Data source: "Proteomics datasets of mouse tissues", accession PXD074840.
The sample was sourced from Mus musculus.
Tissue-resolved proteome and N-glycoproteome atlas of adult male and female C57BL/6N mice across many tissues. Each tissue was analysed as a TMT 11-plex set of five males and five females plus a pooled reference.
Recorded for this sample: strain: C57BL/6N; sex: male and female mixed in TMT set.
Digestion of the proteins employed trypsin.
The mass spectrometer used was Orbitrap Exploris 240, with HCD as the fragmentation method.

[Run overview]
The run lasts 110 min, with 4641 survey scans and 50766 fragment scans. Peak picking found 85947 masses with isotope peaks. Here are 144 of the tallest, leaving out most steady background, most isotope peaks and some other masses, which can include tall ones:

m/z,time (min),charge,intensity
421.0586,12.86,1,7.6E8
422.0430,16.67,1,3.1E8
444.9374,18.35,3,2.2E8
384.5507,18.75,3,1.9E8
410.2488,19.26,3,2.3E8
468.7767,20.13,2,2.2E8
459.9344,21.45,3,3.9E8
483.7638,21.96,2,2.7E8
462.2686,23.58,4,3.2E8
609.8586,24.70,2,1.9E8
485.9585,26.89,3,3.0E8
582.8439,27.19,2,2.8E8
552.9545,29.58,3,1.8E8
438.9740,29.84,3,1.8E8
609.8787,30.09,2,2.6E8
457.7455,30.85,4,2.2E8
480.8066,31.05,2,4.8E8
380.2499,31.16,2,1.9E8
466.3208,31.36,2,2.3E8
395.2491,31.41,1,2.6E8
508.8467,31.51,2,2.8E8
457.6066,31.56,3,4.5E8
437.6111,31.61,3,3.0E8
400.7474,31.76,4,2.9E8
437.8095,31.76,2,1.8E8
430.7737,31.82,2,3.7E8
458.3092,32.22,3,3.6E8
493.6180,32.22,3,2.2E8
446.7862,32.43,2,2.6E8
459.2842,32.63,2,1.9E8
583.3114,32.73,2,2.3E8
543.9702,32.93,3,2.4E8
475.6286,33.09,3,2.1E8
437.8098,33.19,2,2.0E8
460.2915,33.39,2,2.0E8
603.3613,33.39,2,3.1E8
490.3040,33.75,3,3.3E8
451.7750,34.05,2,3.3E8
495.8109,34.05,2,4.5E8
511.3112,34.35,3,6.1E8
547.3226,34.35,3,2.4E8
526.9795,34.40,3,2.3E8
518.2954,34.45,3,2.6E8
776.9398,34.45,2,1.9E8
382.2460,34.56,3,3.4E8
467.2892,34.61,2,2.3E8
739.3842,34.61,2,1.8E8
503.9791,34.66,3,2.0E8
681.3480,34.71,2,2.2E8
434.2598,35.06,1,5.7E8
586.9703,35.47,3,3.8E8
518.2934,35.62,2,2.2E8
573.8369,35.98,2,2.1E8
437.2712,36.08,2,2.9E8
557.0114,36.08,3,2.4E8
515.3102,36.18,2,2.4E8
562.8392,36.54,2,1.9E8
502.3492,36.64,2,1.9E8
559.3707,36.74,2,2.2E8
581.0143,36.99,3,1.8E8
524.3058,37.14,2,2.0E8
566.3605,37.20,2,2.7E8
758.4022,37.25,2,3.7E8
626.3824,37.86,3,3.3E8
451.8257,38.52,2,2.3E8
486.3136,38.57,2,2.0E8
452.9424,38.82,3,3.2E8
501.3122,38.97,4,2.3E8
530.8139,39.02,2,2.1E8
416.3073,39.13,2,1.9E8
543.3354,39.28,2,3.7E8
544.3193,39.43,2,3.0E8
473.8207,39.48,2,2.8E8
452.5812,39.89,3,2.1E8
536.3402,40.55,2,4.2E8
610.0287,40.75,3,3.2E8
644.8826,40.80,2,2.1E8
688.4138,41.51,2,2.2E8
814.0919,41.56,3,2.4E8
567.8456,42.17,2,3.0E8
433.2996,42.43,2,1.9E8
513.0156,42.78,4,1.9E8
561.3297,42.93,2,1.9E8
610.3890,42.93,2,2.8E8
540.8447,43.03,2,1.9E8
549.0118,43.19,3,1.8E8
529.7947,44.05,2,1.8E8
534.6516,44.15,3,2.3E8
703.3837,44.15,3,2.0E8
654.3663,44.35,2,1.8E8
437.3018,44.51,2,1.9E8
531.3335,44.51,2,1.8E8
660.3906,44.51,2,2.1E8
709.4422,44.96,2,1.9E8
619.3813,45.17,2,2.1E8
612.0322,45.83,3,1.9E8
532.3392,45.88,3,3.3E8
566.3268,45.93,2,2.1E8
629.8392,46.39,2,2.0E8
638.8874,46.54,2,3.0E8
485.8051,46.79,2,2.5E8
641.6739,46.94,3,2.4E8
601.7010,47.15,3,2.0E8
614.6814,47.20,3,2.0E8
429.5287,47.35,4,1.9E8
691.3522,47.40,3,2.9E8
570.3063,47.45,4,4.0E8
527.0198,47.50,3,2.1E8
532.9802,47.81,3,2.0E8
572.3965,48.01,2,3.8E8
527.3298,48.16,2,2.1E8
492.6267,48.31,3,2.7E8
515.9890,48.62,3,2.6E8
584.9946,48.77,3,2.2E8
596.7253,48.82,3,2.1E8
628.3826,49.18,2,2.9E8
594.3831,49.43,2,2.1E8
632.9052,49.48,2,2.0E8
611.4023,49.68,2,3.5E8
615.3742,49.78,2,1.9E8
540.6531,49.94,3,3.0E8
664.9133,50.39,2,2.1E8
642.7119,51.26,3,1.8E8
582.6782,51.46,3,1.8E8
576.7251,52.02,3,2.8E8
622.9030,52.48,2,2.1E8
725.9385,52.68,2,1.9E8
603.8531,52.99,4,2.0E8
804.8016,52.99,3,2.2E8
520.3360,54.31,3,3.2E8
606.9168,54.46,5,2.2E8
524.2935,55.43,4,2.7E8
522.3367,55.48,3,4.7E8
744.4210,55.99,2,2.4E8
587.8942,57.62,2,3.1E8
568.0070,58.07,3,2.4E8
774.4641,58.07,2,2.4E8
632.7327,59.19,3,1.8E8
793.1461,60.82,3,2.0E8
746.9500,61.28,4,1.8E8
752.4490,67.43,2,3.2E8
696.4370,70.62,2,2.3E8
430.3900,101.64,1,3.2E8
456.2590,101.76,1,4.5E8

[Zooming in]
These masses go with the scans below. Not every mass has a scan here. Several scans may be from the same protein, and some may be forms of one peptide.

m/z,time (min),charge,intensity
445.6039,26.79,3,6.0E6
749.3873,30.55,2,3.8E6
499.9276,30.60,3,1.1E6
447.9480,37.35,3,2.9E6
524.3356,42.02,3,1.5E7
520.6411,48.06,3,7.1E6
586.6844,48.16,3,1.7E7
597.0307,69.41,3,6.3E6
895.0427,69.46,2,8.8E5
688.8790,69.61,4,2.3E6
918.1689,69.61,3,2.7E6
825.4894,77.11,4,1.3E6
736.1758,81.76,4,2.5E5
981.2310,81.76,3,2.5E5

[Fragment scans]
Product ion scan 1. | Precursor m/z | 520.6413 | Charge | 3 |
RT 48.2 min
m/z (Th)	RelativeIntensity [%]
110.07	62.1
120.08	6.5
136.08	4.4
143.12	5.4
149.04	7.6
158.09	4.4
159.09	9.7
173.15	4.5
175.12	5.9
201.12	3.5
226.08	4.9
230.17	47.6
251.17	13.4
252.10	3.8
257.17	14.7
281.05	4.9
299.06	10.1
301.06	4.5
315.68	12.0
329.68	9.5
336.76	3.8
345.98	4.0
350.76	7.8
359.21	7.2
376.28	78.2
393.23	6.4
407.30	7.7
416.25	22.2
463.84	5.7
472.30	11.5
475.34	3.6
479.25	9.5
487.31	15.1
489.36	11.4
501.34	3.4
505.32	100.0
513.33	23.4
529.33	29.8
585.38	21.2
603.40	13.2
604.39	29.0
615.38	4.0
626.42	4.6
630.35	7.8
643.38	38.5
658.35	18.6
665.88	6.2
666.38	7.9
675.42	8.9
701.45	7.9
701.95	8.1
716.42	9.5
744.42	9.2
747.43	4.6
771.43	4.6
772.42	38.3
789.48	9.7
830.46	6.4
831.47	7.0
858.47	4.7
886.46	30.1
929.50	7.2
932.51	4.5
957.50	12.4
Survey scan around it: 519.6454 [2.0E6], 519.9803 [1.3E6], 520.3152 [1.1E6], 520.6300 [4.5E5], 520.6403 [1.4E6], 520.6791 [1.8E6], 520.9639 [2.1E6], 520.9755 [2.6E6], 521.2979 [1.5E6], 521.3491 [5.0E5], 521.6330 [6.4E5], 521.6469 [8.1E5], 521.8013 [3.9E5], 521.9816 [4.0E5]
Annotation:
y1 376.28
y2 489.36
y3 603.40
y4 789.48
b1 393.23
b3 658.35
b3(2+) 329.68
b4 771.43
a3 630.35
Imm-H 110.07
Imm-Y 136.08
Imm-W 159.09
whole tag 230.17
Interpretation: (tmt)-YQHLWNIK(tmt) 99%
Protein: Glutathione S-transferase kappa 1 (Gstk1, Q9DCM2)
Likely also present: (tmt)-WLNENAVEK(tmt) [z=3] - y2 505.32, b2 529.33, y3 604.39, b3 643.38, y4 675.42, b4 772.42, b5 886.46, b6 957.50

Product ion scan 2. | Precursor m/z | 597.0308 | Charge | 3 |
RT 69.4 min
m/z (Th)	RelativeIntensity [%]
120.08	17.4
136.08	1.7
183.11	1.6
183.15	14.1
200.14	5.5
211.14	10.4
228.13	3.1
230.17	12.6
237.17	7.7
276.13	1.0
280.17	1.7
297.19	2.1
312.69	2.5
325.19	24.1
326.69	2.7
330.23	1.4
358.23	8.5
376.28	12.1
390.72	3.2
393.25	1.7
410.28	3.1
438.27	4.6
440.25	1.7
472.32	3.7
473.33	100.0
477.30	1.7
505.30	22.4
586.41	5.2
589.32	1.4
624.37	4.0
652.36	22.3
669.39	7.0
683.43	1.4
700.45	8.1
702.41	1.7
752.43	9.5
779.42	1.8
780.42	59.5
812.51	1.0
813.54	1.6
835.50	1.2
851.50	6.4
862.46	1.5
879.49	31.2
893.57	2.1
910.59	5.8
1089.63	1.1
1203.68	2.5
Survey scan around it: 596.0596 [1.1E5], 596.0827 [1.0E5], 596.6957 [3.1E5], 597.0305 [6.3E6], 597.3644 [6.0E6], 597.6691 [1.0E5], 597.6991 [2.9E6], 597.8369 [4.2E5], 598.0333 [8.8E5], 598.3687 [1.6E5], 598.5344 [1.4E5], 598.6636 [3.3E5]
Annotation:
y1 376.28
y2 473.33
y2(2+) 237.17
y3 586.41
y4 700.45
y5 813.54
y6 910.59
b1 358.23
b2 505.30
b3 652.36
b4 780.42
b5 879.49
b7 1089.63
b8 1203.68
y4-NH3 683.43
y6-NH3 893.57
b5-NH3 862.46
a1 330.23
a2 477.30
a3 624.37
a4 752.43
a5 851.50
int PL-CO 183.15
int QV-CO 200.14
int PL 211.14
int QV 228.13
int FQ 276.13
int QVP 325.19
int QVPL 438.27
Imm-F 120.08
whole tag 230.17
Interpretation: (tmt)-QFFQVPLNIPK(tmt) 99%
Protein: Glutathione S-transferase kappa 1 (Gstk1, Q9DCM2)

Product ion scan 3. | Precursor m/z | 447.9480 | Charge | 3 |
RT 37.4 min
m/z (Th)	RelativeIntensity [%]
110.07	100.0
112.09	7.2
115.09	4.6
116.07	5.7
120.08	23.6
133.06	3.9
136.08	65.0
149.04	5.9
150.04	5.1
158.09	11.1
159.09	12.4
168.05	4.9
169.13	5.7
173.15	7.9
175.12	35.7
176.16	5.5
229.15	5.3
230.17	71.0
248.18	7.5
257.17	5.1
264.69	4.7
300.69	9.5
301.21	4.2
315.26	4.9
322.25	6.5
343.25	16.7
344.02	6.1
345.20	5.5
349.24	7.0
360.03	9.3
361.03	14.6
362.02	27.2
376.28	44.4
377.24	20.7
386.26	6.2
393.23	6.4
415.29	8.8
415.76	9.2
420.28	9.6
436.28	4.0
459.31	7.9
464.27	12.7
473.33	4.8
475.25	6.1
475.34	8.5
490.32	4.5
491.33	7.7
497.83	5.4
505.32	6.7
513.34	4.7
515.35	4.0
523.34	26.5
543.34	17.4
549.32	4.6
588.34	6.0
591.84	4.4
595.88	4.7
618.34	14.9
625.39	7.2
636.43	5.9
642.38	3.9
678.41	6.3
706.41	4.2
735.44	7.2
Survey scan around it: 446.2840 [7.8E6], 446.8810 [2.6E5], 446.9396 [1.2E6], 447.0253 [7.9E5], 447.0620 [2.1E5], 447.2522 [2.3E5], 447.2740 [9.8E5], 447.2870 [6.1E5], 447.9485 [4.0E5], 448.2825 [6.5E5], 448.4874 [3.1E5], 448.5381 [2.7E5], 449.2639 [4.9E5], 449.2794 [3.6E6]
Annotation:
y1 376.28
y2 523.34
y3 636.43
b2 415.29
b3 543.34
b4 706.41
b4-NH3(2+) 345.20
a3 515.35
a4 678.41
Imm-F 120.08
Imm-Y 136.08
whole tag 230.17
Interpretation: K(tmt)GQYIFK(tmt) 65%
Protein: Glutathione S-transferase kappa 1 (Gstk1, Q9DCM2), if the peptide is right

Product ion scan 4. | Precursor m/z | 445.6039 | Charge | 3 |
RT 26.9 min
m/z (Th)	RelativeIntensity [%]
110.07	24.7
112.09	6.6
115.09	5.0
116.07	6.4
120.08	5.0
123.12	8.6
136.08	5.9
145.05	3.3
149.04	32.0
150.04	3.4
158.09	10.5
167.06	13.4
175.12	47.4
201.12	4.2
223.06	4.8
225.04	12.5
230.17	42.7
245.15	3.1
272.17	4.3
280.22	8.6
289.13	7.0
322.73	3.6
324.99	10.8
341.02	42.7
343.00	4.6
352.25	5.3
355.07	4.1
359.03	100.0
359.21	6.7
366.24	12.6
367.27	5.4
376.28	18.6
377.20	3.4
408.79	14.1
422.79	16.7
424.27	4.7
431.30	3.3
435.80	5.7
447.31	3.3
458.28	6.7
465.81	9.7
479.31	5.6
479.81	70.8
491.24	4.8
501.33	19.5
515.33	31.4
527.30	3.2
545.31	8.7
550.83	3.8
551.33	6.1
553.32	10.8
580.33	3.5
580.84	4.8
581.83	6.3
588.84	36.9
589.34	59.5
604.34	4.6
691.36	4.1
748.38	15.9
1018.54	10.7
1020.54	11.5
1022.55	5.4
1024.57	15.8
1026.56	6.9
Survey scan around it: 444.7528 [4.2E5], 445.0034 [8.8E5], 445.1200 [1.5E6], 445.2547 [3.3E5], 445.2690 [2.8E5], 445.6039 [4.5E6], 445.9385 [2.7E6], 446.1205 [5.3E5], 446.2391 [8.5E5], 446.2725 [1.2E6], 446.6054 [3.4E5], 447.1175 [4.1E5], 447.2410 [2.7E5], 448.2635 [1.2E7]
Annotation:
y1 175.12
y3 377.20
y4 491.24
y6 691.36
y7 748.38
b2(2+) 322.73
b3(2+) 366.24
b4(2+) 422.79
b5(2+) 479.81
b6(2+) 515.33
b7(2+) 580.84
y1-NH3 158.09
y2-NH3 289.13
Imm-R-NH3 112.09
whole tag 230.17
Interpretation: (tmt)-K(tmt)GSINAMR 99%
Protein: Glutathione S-transferase kappa 1 (Gstk1, Q9DCM2)

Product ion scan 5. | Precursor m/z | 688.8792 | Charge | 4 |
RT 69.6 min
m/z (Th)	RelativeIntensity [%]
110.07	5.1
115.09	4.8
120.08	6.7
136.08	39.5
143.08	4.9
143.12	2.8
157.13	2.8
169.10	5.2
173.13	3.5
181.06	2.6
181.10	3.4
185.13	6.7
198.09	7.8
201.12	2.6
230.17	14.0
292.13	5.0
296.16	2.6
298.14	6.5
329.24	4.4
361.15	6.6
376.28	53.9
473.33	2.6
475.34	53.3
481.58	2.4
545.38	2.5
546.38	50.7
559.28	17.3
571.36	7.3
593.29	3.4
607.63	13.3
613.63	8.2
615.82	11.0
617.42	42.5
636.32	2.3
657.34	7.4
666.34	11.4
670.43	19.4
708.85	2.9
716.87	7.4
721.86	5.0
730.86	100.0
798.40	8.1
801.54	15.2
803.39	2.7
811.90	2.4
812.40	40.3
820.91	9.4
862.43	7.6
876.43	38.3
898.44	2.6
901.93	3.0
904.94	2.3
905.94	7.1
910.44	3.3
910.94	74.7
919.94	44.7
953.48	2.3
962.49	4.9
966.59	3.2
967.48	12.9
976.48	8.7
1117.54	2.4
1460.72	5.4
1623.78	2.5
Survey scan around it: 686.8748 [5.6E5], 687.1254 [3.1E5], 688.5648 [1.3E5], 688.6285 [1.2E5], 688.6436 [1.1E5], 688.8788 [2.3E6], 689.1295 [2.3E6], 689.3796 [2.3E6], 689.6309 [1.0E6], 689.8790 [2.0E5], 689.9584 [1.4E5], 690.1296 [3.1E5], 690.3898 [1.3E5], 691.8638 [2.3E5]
Annotation:
y1 376.28
y2 475.34
y3 546.38
y4 617.42
y6 801.54
b1 329.24
b7 1117.54
b7(2+) 559.28
b8(2+) 615.82
b9(2+) 666.34
b10 1460.72
b10(2+) 730.86
b11 1623.78
b11(2+) 812.40
b12(2+) 876.43
b13(2+) 919.94
b14(2+) 976.48
b9-H2O(2+) 657.34
b10-H2O(2+) 721.86
b11-H2O(2+) 803.39
b13-H2O(2+) 910.94
b14-H2O(2+) 967.48
int AA-CO 115.09
int AA 143.08
int LA-CO 157.13
int SI-CO 173.13
int LA 185.13
int SI 201.12
int YQ 292.13
Imm-Y 136.08
whole tag 230.17
Interpretation: (tmt)-VWSRDEDITEYQSILAAAVK(tmt) 99%
Protein: Glutathione S-transferase kappa 1 (Gstk1, Q9DCM2)

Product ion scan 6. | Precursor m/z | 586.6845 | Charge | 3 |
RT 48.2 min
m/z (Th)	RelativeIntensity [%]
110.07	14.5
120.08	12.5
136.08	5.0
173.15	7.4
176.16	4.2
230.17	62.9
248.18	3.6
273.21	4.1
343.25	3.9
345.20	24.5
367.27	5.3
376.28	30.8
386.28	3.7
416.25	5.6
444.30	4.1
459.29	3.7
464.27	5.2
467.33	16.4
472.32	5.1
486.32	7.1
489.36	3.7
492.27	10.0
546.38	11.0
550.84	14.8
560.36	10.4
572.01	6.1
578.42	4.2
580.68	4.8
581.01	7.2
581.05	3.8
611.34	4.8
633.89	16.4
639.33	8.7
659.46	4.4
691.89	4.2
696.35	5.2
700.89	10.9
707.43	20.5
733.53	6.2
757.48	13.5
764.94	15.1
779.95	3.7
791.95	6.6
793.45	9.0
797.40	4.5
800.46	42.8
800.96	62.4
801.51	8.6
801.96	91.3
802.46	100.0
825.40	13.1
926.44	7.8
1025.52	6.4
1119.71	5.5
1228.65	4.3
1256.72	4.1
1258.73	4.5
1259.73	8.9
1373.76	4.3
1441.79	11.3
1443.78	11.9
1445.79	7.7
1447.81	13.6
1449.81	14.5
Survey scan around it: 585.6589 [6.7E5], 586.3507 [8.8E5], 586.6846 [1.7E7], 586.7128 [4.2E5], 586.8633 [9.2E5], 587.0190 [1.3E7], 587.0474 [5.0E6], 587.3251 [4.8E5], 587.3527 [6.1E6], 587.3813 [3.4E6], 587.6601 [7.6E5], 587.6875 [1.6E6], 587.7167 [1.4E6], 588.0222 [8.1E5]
Annotation:
y1 376.28
y2 733.53
y2(2+) 367.27
y4(2+) 467.33
y6 1119.71
y6(2+) 560.36
y7(2+) 633.89
y8(2+) 707.43
b1 345.20
b2 492.27
b3 639.33
b4 696.35
b5 825.40
b6 926.44
b7 1025.52
b8(2+) 691.89
a2 464.27
a3 611.34
a5 797.40
precursor-H2O(3+) 580.68
precursor-NH3(3+) 581.01
Imm-F 120.08
whole tag 230.17
Interpretation: (tmt)-DFFGETVK(tmt)K(tmt) 99%
Protein: Glutathione S-transferase kappa 1 (Gstk1, Q9DCM2)

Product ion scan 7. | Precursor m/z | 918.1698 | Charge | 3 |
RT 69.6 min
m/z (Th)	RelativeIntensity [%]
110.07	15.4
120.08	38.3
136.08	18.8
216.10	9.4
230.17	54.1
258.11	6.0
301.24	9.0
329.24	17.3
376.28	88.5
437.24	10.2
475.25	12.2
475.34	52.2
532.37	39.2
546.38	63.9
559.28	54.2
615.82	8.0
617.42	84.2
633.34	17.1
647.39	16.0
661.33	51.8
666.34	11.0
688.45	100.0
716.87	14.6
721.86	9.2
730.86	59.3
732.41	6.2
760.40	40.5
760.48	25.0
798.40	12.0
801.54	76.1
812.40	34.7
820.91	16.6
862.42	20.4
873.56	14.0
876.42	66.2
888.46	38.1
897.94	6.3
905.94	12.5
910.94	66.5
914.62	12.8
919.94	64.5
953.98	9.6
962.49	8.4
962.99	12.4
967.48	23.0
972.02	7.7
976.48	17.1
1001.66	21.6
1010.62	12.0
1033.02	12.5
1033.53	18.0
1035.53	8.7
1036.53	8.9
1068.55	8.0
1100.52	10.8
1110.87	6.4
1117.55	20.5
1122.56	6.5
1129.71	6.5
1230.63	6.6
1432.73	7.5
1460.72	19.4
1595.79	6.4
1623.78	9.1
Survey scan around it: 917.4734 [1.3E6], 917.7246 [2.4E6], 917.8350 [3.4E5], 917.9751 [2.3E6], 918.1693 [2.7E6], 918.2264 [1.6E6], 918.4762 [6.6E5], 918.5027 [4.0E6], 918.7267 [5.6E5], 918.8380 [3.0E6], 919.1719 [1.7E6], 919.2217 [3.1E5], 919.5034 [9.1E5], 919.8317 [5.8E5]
Same neutral mass as scan 5, at another charge and at about the same time. Shared peaks include that scan's b12(2+), b13(2+), b14(2+), y1, y2, y3, y4 and y6.
Annotation:
y1 376.28
y2 475.34
y3 546.38
y4 617.42
y5 688.45
y6 801.54
y7 914.62
y8 1001.66
y9 1129.71
b1 329.24
b5(2+) 437.24
b7 1117.55
b7(2+) 559.28
b8 1230.63
b8(2+) 615.82
b9(2+) 666.34
b10 1460.72
b10(2+) 730.86
b11 1623.78
b11(2+) 812.40
b12(2+) 876.42
b13(2+) 919.94
b14(2+) 976.48
b15(2+) 1033.02
b16(2+) 1068.55
b7-NH3 1100.52
b10-H2O(2+) 721.86
b13-H2O(2+) 910.94
b14-H2O(2+) 967.48
a1 301.24
a10 1432.73
a11 1595.79
int QS 216.10
Imm-Y 136.08
whole tag 230.17
b15(2+) isotope 1033.53
Interpretation: (tmt)-VWSRDEDITEYQSILAAAVK(tmt) 99%
Protein: Glutathione S-transferase kappa 1 (Gstk1, Q9DCM2)
Likely also present: (tmt)-GMGWVQFSSQEELQNALQQEHHIIDGVK(tmt) [z=4] - b3 475.25, y3 532.37, y4 647.39, b4 661.33, b5 760.40, y5 760.48, y6 873.56, b6 888.46, y7 1010.62, b7 1035.53, b8 1122.56

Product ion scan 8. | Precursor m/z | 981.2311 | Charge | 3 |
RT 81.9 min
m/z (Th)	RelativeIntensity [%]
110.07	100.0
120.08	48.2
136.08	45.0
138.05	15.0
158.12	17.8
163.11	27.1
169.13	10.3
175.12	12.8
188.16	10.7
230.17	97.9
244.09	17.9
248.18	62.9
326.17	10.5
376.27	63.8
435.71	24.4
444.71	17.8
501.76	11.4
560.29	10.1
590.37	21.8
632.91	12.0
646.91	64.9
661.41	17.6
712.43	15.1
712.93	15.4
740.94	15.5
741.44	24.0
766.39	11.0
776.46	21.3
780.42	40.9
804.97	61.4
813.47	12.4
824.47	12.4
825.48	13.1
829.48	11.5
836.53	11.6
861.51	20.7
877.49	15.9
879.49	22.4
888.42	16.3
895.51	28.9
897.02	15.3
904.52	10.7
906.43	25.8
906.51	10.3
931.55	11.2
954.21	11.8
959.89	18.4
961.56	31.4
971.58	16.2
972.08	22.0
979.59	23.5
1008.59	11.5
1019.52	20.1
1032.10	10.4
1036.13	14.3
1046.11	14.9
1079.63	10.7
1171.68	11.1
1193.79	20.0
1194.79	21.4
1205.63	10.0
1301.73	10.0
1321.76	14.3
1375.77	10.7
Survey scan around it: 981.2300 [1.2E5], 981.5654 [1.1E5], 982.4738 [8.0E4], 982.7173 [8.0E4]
Compared with scan 2, the neutral mass is about 1152.60 Da heavier. Recurring here: that scan's b4, b5 and y1. Shifted by that mass, divided by the ion's charge: scan 2's y2(2+) to 813.47 (y10(2+) here).
Annotation:
y1 376.27
y10(2+) 813.47
y14(2+) 1032.10
b4 780.42
b5 879.49
Imm-F 120.08
whole tag 230.17
Interpretation: (tmt)-QFFQVPLNIPK(tmt)DFFGETVK(tmt) 60%
Protein: Glutathione S-transferase kappa 1 (Gstk1, Q9DCM2), if the peptide is right

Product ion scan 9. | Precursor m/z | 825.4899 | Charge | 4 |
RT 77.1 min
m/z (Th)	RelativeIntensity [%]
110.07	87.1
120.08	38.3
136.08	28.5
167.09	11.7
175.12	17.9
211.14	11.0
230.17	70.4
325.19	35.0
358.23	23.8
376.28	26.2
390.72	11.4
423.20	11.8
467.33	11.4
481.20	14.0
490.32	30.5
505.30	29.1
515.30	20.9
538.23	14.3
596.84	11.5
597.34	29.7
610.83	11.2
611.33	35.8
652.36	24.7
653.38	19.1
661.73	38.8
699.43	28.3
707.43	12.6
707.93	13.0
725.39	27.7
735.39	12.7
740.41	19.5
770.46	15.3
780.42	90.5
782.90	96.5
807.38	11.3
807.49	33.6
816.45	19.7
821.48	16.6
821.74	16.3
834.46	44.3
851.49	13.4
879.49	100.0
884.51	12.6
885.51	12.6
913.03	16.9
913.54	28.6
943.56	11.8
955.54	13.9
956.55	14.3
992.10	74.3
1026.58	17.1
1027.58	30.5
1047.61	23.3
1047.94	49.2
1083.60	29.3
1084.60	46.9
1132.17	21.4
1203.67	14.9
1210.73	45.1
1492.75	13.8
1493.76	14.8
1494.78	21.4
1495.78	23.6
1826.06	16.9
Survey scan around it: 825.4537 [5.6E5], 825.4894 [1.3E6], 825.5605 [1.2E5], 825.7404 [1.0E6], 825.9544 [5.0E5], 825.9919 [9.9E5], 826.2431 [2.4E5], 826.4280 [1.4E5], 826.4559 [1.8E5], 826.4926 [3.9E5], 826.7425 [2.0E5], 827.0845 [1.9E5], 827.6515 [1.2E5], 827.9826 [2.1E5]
Against scan 2, this peptide measures about 1509.86 Da heavier. The peaks in common include scan 2's b1, b2, b3, b4, b5, b8 and y1. Shifted by that mass, divided by the ion's charge: that scan's y2(2+) to 992.10 (y11(2+) here).
Annotation:
y1 376.28
y4(2+) 467.33
y8(2+) 707.43
y11(2+) 992.10
y11(3+) 661.73
y12(3+) 699.43
y15(2+) 1210.73
y15(3+) 807.49
b1 358.23
b2 505.30
b3 652.36
b4 780.42
b5 879.49
b8 1203.67
b12(2+) 943.56
a5 851.49
int QVP 325.19
int FFQ 423.20
Imm-F 120.08
whole tag 230.17
y8(2+) isotope 707.93
Interpretation: (tmt)-QFFQVPLNIPK(tmt)DFFGETVK(tmt)K(tmt) 99%
Protein: Glutathione S-transferase kappa 1 (Gstk1, Q9DCM2)

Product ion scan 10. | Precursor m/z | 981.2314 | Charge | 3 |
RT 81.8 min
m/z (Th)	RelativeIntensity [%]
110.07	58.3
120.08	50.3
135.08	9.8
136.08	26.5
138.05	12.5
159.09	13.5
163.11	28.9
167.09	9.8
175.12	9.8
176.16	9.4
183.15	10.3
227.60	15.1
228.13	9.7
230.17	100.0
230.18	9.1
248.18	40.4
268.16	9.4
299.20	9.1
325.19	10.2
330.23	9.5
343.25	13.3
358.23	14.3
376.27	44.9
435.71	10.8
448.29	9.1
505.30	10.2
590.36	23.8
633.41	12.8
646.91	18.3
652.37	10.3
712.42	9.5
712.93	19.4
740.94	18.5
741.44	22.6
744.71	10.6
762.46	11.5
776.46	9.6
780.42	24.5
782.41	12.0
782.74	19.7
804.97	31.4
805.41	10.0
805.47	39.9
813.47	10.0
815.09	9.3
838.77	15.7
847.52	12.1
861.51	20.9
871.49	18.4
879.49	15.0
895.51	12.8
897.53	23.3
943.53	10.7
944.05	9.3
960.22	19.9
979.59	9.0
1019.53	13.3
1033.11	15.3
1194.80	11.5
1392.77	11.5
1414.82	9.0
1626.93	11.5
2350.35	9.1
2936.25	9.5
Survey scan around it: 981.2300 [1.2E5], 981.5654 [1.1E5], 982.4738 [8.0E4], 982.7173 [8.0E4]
Against scan 9, this peptide measures about 357.26 Da lighter. Recurring here: scan 9's b1, b2, b3, b4, b5 and y1. Moved by the same mass, divided by the ion's charge: scan 9's y11(2+) to 813.47 (y10(2+) here).
Annotation:
y1 376.27
y5 762.46
y10(2+) 813.47
b1 358.23
b2 505.30
b3 652.37
b4 780.42
b5 879.49
a1 330.23
int QVP 325.19
Imm-F 120.08
whole tag 230.17
Interpretation: (tmt)-QFFQVPLNIPK(tmt)DFFGETVK(tmt) 95%
Protein: Glutathione S-transferase kappa 1 (Gstk1, Q9DCM2)

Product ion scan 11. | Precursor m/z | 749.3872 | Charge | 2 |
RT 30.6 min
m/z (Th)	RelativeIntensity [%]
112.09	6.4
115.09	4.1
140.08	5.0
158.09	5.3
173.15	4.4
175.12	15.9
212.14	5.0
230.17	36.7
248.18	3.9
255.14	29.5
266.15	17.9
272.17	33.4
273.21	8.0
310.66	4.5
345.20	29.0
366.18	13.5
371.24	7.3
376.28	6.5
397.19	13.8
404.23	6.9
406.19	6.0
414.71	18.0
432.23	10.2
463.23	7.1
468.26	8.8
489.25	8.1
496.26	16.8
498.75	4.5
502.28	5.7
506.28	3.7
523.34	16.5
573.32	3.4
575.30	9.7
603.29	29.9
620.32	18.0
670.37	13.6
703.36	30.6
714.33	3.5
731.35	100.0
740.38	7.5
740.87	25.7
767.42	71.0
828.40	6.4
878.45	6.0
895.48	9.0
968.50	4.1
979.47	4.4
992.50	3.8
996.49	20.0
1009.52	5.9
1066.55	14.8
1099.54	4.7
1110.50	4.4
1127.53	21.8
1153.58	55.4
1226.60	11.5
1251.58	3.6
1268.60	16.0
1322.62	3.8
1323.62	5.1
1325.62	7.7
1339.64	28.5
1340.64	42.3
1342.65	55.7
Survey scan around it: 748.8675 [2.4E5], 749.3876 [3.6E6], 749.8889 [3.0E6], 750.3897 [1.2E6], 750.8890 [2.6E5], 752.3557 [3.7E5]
Annotation:
y1 175.12
y2 272.17
y3 371.24
y4 502.28
y5 573.32
y6 670.37
y7 767.42
y8 895.48
y9 1009.52
y10 1066.55
y11 1153.58
b1 345.20
b2 432.23
b3 489.25
b4 603.29
b5 731.35
b6 828.40
b8 996.49
b9 1127.53
b10 1226.60
y1-NH3 158.09
y2-NH3 255.14
y8-NH3 878.45
y9-NH3 992.50
b5-NH3 714.33
b8-NH3 979.47
b9-NH3 1110.50
a2 404.23
a4 575.30
a5 703.36
a8 968.50
a9 1099.54
precursor-H2O(2+) 740.38
precursor-NH3(2+) 740.87
int PPA 266.15
int PPAM 397.19
int PPAMV 496.26
Imm-R-NH3 112.09
whole tag 230.17
Interpretation: (tmt)-DSGNQPPAMVPR 99%
Protein: Glutathione S-transferase kappa 1 (Gstk1, Q9DCM2)

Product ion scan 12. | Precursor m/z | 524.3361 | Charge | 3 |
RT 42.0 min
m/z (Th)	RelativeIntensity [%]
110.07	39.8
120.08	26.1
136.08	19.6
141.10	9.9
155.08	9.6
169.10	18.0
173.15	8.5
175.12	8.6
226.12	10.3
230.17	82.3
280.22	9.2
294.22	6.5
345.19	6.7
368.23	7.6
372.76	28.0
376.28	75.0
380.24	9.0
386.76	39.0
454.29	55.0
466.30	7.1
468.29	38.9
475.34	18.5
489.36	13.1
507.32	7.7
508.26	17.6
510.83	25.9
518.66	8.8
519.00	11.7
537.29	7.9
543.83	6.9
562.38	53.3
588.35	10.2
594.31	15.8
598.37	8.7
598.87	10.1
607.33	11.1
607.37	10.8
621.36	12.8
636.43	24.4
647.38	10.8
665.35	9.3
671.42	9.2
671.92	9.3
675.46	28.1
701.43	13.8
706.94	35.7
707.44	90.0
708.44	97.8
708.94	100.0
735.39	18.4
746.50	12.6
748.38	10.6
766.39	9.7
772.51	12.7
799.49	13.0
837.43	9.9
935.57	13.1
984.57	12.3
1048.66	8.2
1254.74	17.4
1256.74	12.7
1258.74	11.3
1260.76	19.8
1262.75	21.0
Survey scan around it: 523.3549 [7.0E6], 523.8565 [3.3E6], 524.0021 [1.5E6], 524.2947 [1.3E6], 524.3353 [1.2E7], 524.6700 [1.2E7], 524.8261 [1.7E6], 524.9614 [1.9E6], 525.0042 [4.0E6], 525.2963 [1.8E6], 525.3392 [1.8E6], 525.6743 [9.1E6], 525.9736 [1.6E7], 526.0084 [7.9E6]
Annotation:
y1 376.28
y3 636.43
y4 799.49
y6 984.57
b1(2+) 294.22
b3 772.51
b3(2+) 386.76
b4 935.57
b4(2+) 468.29
b5 1048.66
b6(2+) 598.37
precursor-NH3(3+) 518.66
Imm-F 120.08
Imm-Y 136.08
whole tag 230.17
precursor-NH3(3+) isotope 519.00
b6(2+) isotope 598.87
Interpretation: (tmt)-K(tmt)GQYIFK(tmt) 99%
Protein: Glutathione S-transferase kappa 1 (Gstk1, Q9DCM2)

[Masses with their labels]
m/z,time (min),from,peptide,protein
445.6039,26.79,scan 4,(tmt)-K(tmt)GSINAMR,Gstk1
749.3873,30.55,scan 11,(tmt)-DSGNQPPAMVPR,Gstk1
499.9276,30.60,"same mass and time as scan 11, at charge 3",(tmt)-DSGNQPPAMVPR,Gstk1
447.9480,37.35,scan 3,K(tmt)GQYIFK(tmt) (uncertain),"Gstk1, if the peptide is right"
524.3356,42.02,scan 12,(tmt)-K(tmt)GQYIFK(tmt),Gstk1
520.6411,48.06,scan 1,(tmt)-YQHLWNIK(tmt),Gstk1
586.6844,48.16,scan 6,(tmt)-DFFGETVK(tmt)K(tmt),Gstk1
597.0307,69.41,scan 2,(tmt)-QFFQVPLNIPK(tmt),Gstk1
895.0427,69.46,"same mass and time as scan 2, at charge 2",(tmt)-QFFQVPLNIPK(tmt),Gstk1
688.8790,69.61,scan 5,(tmt)-VWSRDEDITEYQSILAAAVK(tmt),Gstk1
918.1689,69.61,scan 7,(tmt)-VWSRDEDITEYQSILAAAVK(tmt),Gstk1
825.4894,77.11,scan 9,(tmt)-QFFQVPLNIPK(tmt)DFFGETVK(tmt)K(tmt),Gstk1
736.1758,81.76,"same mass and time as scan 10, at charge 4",(tmt)-QFFQVPLNIPK(tmt)DFFGETVK(tmt),Gstk1
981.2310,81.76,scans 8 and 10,(tmt)-QFFQVPLNIPK(tmt)DFFGETVK(tmt),Gstk1

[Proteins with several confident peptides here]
- Scans 1, 2, 4, 5, 6, 7, 9, 10, 11 and 12: 9 peptides of Glutathione S-transferase kappa 1 (Gstk1, Q9DCM2). These scans cover residues 29-36, 50-68, 75-101 and 125-144 of its 226 residues. Scans 3 and 8 may belong here too.